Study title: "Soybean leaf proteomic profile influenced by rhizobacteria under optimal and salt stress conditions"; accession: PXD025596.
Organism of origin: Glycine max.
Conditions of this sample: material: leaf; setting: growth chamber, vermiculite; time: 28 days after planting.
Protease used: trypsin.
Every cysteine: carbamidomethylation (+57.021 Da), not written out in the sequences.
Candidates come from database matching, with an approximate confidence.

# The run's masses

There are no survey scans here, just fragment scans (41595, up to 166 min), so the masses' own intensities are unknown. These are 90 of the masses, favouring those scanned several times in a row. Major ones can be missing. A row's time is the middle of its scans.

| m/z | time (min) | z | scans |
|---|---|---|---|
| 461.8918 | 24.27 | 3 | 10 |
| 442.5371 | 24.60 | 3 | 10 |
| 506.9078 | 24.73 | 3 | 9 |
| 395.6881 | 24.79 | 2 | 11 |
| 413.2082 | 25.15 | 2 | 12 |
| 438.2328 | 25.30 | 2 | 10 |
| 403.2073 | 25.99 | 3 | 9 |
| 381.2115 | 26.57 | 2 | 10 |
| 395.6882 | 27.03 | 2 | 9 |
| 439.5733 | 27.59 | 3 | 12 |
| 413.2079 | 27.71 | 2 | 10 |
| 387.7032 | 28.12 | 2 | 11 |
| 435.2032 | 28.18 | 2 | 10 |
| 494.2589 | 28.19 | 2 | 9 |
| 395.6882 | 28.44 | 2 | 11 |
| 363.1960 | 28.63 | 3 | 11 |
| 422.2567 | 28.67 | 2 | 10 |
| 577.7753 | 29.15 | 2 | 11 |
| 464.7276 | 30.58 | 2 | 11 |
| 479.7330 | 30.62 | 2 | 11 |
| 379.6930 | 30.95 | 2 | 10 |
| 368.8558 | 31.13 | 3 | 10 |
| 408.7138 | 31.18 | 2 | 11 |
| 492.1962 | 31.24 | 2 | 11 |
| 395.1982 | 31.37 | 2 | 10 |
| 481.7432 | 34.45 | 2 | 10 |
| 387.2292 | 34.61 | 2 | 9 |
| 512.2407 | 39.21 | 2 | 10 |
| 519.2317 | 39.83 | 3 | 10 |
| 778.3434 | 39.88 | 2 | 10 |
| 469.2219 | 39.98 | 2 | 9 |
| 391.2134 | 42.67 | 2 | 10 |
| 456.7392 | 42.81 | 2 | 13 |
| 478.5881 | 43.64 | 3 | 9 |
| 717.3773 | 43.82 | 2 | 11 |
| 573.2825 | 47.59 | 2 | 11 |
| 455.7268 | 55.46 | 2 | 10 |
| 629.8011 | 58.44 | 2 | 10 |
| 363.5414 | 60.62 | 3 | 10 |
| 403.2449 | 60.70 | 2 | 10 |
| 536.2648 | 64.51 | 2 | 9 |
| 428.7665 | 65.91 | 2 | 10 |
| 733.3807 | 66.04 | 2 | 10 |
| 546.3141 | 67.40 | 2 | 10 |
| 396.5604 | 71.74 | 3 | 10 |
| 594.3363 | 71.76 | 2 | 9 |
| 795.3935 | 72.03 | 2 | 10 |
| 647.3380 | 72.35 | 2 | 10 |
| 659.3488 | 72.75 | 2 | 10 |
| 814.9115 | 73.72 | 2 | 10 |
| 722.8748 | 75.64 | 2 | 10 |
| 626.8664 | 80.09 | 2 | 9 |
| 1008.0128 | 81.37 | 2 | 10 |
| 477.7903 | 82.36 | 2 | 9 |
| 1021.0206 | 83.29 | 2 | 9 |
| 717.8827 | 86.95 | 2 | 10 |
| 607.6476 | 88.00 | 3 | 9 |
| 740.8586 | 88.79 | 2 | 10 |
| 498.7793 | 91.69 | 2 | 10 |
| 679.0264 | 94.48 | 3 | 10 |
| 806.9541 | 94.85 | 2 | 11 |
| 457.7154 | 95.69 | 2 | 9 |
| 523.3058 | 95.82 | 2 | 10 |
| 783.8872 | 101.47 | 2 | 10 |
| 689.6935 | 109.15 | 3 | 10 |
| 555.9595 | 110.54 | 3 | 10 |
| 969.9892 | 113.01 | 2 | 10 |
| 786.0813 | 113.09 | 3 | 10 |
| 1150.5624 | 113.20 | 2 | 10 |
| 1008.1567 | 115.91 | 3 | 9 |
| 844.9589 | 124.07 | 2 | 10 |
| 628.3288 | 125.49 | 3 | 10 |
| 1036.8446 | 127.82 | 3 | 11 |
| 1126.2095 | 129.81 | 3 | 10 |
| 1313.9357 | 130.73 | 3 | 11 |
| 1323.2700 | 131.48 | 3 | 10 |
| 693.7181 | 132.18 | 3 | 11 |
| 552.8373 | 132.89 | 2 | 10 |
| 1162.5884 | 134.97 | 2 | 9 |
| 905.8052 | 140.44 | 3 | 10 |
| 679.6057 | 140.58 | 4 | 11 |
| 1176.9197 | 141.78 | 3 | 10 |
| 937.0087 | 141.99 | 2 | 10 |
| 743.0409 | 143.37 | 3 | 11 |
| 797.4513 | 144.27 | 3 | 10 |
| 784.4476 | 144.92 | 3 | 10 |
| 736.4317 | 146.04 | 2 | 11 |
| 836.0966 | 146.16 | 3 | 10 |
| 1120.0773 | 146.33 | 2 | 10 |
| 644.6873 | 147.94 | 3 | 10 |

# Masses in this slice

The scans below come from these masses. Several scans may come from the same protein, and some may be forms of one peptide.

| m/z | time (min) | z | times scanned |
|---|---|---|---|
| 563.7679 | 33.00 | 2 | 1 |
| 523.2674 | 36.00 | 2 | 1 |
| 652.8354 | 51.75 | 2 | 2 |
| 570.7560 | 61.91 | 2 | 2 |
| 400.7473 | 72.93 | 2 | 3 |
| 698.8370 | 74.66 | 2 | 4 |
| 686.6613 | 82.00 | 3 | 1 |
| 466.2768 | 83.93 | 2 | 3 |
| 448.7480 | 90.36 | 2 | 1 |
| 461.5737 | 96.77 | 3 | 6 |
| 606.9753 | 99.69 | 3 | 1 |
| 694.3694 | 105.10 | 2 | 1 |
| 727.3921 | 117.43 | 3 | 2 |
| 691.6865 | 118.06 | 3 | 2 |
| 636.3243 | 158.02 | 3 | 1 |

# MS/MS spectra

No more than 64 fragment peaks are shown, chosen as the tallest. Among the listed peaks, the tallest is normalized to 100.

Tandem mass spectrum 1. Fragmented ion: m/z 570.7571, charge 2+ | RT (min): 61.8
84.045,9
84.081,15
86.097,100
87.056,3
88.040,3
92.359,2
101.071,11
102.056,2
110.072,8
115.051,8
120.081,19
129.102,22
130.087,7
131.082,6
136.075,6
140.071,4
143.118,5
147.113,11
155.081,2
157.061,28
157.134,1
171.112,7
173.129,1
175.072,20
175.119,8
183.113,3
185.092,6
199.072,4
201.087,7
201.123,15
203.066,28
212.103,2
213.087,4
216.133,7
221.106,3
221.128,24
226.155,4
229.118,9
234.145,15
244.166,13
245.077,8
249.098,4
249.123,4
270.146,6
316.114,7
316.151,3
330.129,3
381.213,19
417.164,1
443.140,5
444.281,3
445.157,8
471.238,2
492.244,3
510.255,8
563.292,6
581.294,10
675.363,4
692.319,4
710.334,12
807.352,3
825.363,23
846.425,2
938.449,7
Fragment annotation:
imm. L/I	86.097
b2	203.066
y7	825.363
y1-18	129.102
a2	175.072
imm. F	120.081
y3	381.213
internal DL-28	201.123
y2	234.145
imm. K-17	84.081
y6	710.334
y1	147.113
y5	581.294
imm. E-18	84.045
internal DL	229.118
y4	510.255
internal DE	245.077
internal DEAE	445.157
internal DEA	316.114
y2-18	216.133
y1-17	130.087
internal EA	201.087
y8	938.449
y6-18	692.319
internal EAE	330.129
y7-18	807.352
imm. D	88.040
y4-18	492.244
b3	316.151
imm. E	102.056
Hits:
* SDLDEAEFSK (very high)

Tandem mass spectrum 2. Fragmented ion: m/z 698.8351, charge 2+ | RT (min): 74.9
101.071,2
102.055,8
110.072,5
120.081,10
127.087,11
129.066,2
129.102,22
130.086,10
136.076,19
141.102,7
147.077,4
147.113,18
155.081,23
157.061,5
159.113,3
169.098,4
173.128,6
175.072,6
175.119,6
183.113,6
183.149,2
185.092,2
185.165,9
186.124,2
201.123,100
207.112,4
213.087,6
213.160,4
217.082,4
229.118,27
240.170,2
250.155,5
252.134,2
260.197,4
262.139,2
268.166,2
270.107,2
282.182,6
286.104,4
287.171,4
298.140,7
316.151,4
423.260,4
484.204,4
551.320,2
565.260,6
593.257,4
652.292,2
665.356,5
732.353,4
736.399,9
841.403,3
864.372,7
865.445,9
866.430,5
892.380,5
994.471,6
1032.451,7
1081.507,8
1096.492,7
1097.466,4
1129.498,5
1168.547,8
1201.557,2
Fragment annotation:
a2	201.123
b2	229.118
y1-18	129.102
imm. Y	136.076
y1	147.113
y1-17	130.086
y6	736.399
y7	865.445
imm. E	102.055
y10	1168.547
y9	1081.507
b3-18	298.140
internal SS	175.072
y5	665.356
internal SS-18	157.061
y2	260.197
internal SS-28	147.077
y3	423.260
internal SE	217.082
b3	316.151
imm. Q	101.071
y4	551.320
Hits:
* DLSSEEANQYLK (very high)

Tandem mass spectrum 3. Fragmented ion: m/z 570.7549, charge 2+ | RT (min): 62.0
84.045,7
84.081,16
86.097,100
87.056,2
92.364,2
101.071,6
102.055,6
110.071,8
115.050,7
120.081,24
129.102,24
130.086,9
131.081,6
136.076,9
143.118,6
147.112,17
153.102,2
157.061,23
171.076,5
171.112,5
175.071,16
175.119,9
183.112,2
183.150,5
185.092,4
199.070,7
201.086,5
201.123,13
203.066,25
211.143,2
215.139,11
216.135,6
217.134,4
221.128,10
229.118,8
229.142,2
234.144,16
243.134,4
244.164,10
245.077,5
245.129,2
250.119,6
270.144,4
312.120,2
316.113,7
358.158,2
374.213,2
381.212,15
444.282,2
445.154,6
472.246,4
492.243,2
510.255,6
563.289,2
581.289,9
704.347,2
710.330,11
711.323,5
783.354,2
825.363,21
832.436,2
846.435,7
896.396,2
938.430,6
Same precursor as scan 1 and at about the same time. Shared peaks include that scan's b2, y1, y2, y3, y4, y5, y6 and y7.
Fragment annotation:
imm. L/I	86.097
b2	203.066
y1-18	129.102
imm. F	120.081
y7	825.363
y1	147.112
a2	175.071
imm. K-17	84.081
y2	234.144
y3	381.212
internal DL-28	201.123
y6	710.330
y1-17	130.086
y5	581.289
internal DL	229.118
imm. E-18	84.045
internal DEA	316.113
internal DEAE	445.154
y2-18	216.135
imm. E	102.055
y4	510.255
internal EA	201.086
internal DE	245.077
y4-18	492.243
internal LDE	358.158
Hits:
* SDLDEAEFSK (very high)

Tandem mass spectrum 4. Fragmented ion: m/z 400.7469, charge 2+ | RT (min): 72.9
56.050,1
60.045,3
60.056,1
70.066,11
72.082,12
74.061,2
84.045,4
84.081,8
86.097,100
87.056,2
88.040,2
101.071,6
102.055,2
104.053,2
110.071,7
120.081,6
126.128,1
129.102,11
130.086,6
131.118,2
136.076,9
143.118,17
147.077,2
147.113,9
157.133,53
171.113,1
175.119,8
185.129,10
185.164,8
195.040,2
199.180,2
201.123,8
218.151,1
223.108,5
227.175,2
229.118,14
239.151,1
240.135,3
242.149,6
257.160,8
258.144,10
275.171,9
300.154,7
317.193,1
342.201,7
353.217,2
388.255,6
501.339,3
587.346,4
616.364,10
Fragment annotation:
imm. L/I	86.097
a2	157.133
internal LD	229.118
y1-18	129.102
y5	616.364
y2-17	258.144
b2	185.129
y2	275.171
y1	147.113
y2-18	257.160
internal LD-28	201.123
imm. K-17	84.081
internal LDL	342.201
b3	300.154
y1-17	130.086
internal LQ	242.149
y3	388.255
imm. Q	101.071
imm. Q-17	84.045
y4	501.339
internal LL-28	199.180
internal LL	227.175
imm. D	88.040
Hits:
* ALDLLQK (high)

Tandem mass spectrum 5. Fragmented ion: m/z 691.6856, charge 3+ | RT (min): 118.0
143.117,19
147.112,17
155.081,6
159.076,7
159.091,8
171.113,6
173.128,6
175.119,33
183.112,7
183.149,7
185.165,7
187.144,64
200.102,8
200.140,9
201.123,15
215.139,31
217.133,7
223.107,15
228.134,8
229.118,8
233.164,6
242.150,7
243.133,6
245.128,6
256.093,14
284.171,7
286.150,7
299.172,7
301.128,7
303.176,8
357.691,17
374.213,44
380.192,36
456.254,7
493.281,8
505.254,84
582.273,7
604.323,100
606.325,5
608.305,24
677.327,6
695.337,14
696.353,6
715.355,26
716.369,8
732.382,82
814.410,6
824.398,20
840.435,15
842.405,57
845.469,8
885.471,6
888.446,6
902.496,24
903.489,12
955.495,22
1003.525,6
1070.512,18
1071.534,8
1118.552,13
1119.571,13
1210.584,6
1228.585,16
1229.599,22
Fragment annotation:
y5	604.323
y4	505.254
y6	732.382
b7	842.405
y3	374.213
b3	380.192
y1	175.119
a2	215.139
y6-17	715.355
y8	902.496
b5	608.305
b8	955.495
b11 iso1	1229.599
b7-18	824.398
internal GL-28	143.117
b9	1070.512
b11	1228.585
internal LD-28	201.123
b6	695.337
y10	1118.552
internal QV-28	200.140
y7	845.469
internal LD	229.118
b4	493.281
internal AQ	200.102
internal QV	228.134
y2	303.176
y2-17	286.150
internal GLQ	299.172
internal TG	159.076
internal LQ	242.150
b11-18	1210.584
b6-18	677.327
y8-17	885.471
y9	1003.525
a7	814.410
b2	243.133
internal GL	171.113
Hits:
* LEHLDSFIDTGLQVMAQR (very high)

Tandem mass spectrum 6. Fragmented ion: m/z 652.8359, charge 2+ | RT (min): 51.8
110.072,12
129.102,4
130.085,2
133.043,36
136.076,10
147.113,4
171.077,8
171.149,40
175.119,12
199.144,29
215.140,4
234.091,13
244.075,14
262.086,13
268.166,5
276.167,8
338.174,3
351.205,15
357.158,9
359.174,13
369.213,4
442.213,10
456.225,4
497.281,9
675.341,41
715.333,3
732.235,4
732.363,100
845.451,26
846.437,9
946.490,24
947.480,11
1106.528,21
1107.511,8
Fragment annotation:
y7	732.363
y6	675.341
a2	171.149
imm. C(cam)	133.043
b2	199.144
y8	845.451
y9	946.490
y10	1106.528
internal CT-18	244.075
b3	359.174
internal CT	262.086
internal CT-28	234.091
y1	175.119
b4-18	442.213
y2	276.167
internal IGP	268.166
internal TIGP	369.213
internal TI	215.140
y7-17	715.333
y6^2	338.174
Hits:
* VVCTIGPSTNTR (very high)

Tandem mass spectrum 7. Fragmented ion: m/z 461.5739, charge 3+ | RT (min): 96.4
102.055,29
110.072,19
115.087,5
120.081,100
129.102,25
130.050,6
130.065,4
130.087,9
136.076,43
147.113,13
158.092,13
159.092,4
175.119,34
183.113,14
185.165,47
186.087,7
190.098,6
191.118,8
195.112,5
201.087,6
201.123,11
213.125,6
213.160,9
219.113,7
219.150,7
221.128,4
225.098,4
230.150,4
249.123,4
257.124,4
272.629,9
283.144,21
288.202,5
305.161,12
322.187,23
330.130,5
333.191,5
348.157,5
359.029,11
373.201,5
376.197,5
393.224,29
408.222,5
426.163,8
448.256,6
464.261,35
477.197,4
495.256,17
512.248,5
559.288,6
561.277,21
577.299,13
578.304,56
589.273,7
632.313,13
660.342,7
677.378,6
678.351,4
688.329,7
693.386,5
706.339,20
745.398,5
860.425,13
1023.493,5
Fragment annotation:
imm. F	120.081
a2	185.165
imm. Y	136.076
y1-18	129.102
imm. H	110.072
y5	495.256
y1	147.113
y6	632.313
y8	860.425
y1-17	130.087
b2	213.160
internal FYD	426.163
y3-18	333.191
y7	745.398
y9	1023.493
y7^2	373.201
y9^2	512.248
y4	408.222
Hits:
* LVFYDLHSGGFK (very high)
Likely also present: KTFAEEVNAAFR, charge 3, m/z 461.57; its peaks: y1 175.119, b2 230.150, y2 322.187, y3 393.224, b4 448.256, y4 464.261, b5 577.299, y5 578.304, b6 706.339

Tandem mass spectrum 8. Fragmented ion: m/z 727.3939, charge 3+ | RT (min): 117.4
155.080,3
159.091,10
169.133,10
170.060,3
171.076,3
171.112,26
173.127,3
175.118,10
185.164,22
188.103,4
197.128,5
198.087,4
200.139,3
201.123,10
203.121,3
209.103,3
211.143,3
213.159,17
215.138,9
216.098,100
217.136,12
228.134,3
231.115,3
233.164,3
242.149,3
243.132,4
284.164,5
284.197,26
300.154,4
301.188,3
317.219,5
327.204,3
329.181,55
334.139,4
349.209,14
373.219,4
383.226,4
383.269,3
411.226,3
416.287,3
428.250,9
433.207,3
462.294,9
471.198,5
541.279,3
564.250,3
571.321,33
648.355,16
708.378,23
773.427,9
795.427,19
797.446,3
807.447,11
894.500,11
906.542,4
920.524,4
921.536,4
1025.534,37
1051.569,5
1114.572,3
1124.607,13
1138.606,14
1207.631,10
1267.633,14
Fragment annotation:
b10-17	1025.534
y5	571.321
b2	171.112
b3	284.197
y6	708.378
y11	1267.633
y10	1138.606
y7	807.447
y1	175.118
y9	1051.569
y8 iso1	921.536
y8	920.524
y3	373.219
internal TPT	300.154
b4	383.269
Hits:
* AVIVATNMLESMIVHPTPTR (very high)
Likely also present: TNLVMVFGEITTK, charge 2, m/z 726.89; its peaks: b2 216.098, b3 329.181, y3 349.209, b4 428.250, y4 462.294, y6 648.355, y7 795.427, y10 1124.607

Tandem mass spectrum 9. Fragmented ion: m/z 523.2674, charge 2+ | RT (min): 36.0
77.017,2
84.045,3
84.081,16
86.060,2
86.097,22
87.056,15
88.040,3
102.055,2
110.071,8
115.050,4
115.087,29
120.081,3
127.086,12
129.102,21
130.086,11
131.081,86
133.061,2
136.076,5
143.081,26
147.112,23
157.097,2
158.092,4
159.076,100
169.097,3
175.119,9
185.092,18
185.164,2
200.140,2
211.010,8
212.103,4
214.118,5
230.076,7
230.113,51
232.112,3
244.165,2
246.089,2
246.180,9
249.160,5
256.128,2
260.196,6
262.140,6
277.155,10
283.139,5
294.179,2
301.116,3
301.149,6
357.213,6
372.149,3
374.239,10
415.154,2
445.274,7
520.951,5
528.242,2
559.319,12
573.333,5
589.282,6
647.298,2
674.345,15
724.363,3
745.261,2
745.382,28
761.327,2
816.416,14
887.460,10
Fragment annotation:
b2	159.076
a2	131.081
b3	230.113
internal AA-28	115.087
y7	745.382
internal AA	143.081
y1	147.112
imm. L/I	86.097
y1-18	129.102
imm. K-17	84.081
imm. N	87.056
y6	674.345
y8	816.416
y5	559.319
y1-17	130.086
y3	374.239
y9	887.460
y4	445.274
internal DN	230.076
b4	301.149
y2	260.196
y3-17	357.213
b4-18	283.139
internal AAA	214.118
b3-18	212.103
imm. D	88.040
internal AADN	372.149
internal ADN	301.116
internal DNAN	415.154
Hits:
* SAAAADNANLK (very high)

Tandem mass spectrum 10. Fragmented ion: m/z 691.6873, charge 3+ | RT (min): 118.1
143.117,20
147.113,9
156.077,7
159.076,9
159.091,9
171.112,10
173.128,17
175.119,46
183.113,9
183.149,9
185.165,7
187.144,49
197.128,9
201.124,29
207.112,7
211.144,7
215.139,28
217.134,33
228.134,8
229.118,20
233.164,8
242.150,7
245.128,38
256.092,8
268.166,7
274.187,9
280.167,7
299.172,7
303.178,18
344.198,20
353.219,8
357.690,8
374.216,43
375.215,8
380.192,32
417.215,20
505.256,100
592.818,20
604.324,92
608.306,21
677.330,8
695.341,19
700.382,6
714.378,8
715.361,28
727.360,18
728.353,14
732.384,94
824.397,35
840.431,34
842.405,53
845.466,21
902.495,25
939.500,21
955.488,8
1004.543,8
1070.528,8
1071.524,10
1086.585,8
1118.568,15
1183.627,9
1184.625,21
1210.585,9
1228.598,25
Same precursor as scan 5 and at about the same time. Shared peaks include scan 5's y2, y3, y4, y5, y6, y7, y8 and y10.
Fragment annotation:
y4	505.256
y6	732.384
y5	604.324
b7	842.405
y1	175.119
y3	374.216
b7-18	824.397
b3	380.192
internal LD-28	201.124
y6-17	715.361
a2	215.139
y8	902.495
b11	1228.598
y7	845.466
b5	608.306
internal LD	229.118
internal GL-28	143.117
b6	695.341
y2	303.178
y10	1118.568
internal GL	171.112
b9 iso1	1071.524
internal TG	159.076
b11-18	1210.585
b9	1070.528
b6-18	677.330
internal QV	228.134
b8	955.488
internal GLQ	299.172
internal LQ	242.150
Hits:
* LEHLDSFIDTGLQVMAQR (very high)

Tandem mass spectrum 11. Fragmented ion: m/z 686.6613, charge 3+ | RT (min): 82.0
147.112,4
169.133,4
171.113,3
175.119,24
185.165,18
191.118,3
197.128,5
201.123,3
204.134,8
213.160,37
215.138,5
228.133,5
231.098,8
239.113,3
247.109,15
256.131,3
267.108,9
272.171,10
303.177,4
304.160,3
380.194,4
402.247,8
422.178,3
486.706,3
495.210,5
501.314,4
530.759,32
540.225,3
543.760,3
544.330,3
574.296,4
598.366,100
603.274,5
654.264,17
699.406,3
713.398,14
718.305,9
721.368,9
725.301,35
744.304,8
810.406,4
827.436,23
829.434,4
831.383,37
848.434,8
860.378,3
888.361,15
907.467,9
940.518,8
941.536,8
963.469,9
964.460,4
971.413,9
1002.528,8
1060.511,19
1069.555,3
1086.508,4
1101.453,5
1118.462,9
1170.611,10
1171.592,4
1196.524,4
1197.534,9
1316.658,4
Fragment annotation:
y5	598.366
y14-17^2	831.383
b6	725.301
y1	175.119
y7	827.436
b5	654.264
b7	888.361
y6	713.398
y10	1170.611
b8-18	971.413
b2	267.108
b9	1118.462
y3	402.247
internal TE	231.098
y8	940.518
internal PV	197.128
internal LN	228.133
b8^2	495.210
y4	501.314
b3	380.194
y2	303.177
y7-17	810.406
internal PV-28	169.133
y11-17	1316.658
a2	239.113
y9	1069.555
b4	540.225
Hits:
* HELCNAYTELNDPVVQR (very high)

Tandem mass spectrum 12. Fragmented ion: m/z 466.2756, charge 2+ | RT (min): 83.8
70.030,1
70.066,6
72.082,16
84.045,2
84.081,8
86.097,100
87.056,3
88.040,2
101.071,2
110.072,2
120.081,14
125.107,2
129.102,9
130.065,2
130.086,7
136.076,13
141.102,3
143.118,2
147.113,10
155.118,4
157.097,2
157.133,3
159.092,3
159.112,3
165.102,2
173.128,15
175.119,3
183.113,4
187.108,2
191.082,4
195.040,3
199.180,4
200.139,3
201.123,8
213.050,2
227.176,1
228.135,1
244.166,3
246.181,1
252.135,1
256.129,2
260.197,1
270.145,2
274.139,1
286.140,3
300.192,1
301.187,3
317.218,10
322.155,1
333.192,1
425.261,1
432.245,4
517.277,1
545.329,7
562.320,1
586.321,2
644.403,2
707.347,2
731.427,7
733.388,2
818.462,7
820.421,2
Fragment annotation:
imm. L/I	86.097
imm. V	72.082
a2	173.128
y1	147.113
y1-18	129.102
imm. K-17	84.081
b2	201.123
y7	731.427
y1-17	130.086
y8	818.462
internal LI-28	199.180
b2-18	183.113
internal SV-28	159.112
internal SV	187.108
imm. D	88.040
internal LI	227.176
y2	260.197
Hits:
* LSGSVDLIK (very low)
* LSQLETLK (very low)
The evidence is split between these peptides.
Likely also present: LSFGLDGPK, charge 2, m/z 467.26; its peaks: y2 244.166, y3 301.187, y6 586.321, y7 733.388, y8 820.421

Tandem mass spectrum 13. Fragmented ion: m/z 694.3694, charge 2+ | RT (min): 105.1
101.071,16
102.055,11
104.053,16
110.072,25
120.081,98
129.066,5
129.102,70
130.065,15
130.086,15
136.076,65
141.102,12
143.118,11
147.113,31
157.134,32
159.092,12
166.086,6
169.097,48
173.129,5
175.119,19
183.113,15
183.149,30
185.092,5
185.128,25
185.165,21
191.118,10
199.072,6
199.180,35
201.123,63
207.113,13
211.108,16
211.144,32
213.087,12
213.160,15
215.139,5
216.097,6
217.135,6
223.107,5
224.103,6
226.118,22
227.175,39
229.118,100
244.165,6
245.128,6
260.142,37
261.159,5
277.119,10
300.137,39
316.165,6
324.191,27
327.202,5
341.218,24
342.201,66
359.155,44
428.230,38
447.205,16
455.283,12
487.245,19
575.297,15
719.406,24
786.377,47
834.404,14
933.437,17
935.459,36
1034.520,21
Fragment annotation:
b2	229.118
imm. F	120.081
b3	342.201
a2	201.123
y7	786.377
y3	359.155
internal PAM	300.137
internal PAMK	428.230
b3-18	324.191
y4	487.245
y8	933.437
imm. M	104.053
imm. Q	101.071
b2-18	211.108
internal FPAM	447.205
b4	455.283
a1	102.055
internal FPA	316.165
Hits:
* EVLLFPAMKPQD (very high)

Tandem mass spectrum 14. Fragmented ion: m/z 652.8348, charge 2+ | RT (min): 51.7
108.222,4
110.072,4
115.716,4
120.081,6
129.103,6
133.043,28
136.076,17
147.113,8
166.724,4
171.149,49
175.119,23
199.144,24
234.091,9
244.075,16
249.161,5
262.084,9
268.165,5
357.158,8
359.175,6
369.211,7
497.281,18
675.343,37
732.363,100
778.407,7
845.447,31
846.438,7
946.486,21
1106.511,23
The same precursor as scan 6 and at about the same time. Recurring here: that scan's b2, b3, y1, y6, y7, y8 and y9.
Fragment annotation:
y7	732.363
a2	171.149
y6	675.343
y8	845.447
imm. C(cam)	133.043
b2	199.144
y1	175.119
y9	946.486
internal CT-18	244.075
internal CT-28	234.091
internal CT	262.084
internal TIGP	369.211
b3	359.175
internal IGP	268.165
Hits:
* VVCTIGPSTNTR (very high)

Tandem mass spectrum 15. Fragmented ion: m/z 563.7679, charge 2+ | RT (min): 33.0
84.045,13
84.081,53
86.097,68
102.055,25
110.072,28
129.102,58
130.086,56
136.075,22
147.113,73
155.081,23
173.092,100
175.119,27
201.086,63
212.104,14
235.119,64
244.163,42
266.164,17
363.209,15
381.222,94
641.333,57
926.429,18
Fragment annotation:
a2	173.092
y3	381.222
y1	147.113
internal PH	235.119
b2	201.086
y1-18	129.102
y5	641.333
y1-17	130.086
imm. K-17	84.081
imm. H	110.072
imm. E	102.055
imm. Y	136.075
internal NP	212.104
imm. E-18	84.045
Hits:
* AEGNNPYPHK (moderate)

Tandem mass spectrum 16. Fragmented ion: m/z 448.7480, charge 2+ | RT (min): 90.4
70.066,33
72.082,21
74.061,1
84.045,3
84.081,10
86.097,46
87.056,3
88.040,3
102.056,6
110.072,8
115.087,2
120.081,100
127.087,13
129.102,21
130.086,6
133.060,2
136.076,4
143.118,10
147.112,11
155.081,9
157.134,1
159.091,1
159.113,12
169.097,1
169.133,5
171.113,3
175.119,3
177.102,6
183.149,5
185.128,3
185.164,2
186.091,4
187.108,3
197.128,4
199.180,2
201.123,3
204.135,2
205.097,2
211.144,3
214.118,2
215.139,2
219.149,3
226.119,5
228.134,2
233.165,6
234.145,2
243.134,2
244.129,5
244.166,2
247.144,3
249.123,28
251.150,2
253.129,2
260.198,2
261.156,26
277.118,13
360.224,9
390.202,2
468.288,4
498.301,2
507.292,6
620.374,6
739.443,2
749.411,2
Fragment annotation:
imm. F	120.081
imm. L/I	86.097
a2	249.123
y2	261.156
imm. V	72.082
y1-18	129.102
b2	277.118
y1	147.112
imm. K-17	84.081
y3	360.224
y5	620.374
y4	507.292
y1-17	130.086
imm. E	102.056
y2-17	244.129
imm. E-18	84.045
internal FV-28	219.149
imm. N	87.056
internal FV	247.144
internal EL-28	215.139
b3	390.202
internal EL	243.134
y6	749.411
internal VN	214.118
Hits:
* FELFVNK (very high)

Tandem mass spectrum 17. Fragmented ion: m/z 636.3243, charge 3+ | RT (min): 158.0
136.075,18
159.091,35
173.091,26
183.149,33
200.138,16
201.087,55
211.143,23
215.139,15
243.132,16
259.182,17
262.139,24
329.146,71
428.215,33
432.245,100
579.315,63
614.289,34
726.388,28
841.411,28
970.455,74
Fragment annotation:
y4	432.245
y8	970.455
b3	329.146
y5	579.315
b2	201.087
imm. W	159.091
b5	614.289
internal PL-28	183.149
b4	428.215
y6	726.388
y7	841.411
a2	173.091
y2	262.139
internal PL	211.143
internal LE	243.132
internal LE-28	215.139
Hits:
* AEQVWPLLEDFFGLDK (very high)

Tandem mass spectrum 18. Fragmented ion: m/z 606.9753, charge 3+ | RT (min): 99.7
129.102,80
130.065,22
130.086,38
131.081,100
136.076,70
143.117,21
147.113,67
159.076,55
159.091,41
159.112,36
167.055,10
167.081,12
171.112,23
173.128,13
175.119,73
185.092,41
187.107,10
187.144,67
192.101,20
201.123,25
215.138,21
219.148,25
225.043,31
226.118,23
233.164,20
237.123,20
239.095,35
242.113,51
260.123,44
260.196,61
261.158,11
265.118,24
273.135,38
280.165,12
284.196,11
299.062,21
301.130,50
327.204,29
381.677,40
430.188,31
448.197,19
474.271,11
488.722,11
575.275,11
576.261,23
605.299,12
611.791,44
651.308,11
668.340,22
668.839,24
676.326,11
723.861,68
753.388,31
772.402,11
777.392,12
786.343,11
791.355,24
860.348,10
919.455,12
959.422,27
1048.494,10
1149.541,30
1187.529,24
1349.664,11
Fragment annotation:
a2	131.081
y1-18	129.102
y12^2	723.861
y1	147.113
y2	260.196
b2	159.076
b3-18	242.113
b3	260.123
imm. W	159.091
y1-17	130.086
y9	1149.541
y6	791.355
y7	919.455
y5	676.326
y9^2	575.275
y11	1349.664
y8	1048.494
Hits:
* SATLPSITEKDWDDIK (very high)

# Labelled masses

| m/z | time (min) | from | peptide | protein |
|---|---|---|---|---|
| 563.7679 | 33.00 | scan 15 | AEGNNPYPHK (uncertain) | Lysine--tRNA ligase (I1L9B1), if the peptide is right |
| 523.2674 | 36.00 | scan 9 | SAAAADNANLK | Lysine--tRNA ligase (I1L9B1) |
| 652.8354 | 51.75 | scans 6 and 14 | VVCTIGPSTNTR | Pyruvate kinase (I1LDJ1) |
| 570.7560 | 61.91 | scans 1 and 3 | SDLDEAEFSK | Lysine--tRNA ligase (I1L9B1) |
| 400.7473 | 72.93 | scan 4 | ALDLLQK | Pyruvate kinase (I1LDJ1) |
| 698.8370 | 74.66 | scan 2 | DLSSEEANQYLK | Lysine--tRNA ligase (I1L9B1) |
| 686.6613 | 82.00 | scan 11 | HELCNAYTELNDPVVQR | Lysine--tRNA ligase (I1L9B1) |
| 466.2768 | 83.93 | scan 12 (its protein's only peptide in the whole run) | LSGSVDLIK (only a guess) | Peptide chain release factor domain-containing protein (A0A0R0KN35), if the peptide is right (rests on one peptide) |
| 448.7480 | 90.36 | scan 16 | FELFVNK | Lysine--tRNA ligase (I1L9B1) |
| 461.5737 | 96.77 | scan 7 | LVFYDLHSGGFK | Lysine--tRNA ligase (I1L9B1) |
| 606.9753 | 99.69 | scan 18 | SATLPSITEKDWDDIK | Pyruvate kinase (I1LDJ1) |
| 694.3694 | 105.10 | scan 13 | EVLLFPAMKPQD | Lysine--tRNA ligase (I1L9B1) |
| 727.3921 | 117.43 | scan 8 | AVIVATNMLESMIVHPTPTR | Pyruvate kinase (I1LDJ1) |
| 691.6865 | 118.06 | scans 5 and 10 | LEHLDSFIDTGLQVMAQR | Uncharacterized protein (I1J4K5) |
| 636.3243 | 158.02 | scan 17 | AEQVWPLLEDFFGLDK | Uncharacterized protein (I1J4K5) |

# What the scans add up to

- Scans 1, 2, 3, 7, 9, 11, 13 and 16: 7 peptides of Lysine--tRNA ligase (LOC100809106, I1L9B1). These scans cover residues 136-147, 157-166, 213-223, 432-443, 505-528 and 585-596 of its 596 residues. Scan 15 may belong here too.
- Scans 4, 6, 8, 14 and 18: 4 peptides of Pyruvate kinase (LOC100818193, I1LDJ1). These scans cover residues 110-121, 266-281, 374-393 and 535-541 of its 578 residues.
- Scans 5, 10 and 17: 2 peptides of Uncharacterized protein (LOC100805334, I1J4K5). These scans cover residues 28-43 and 141-158 of its 173 residues.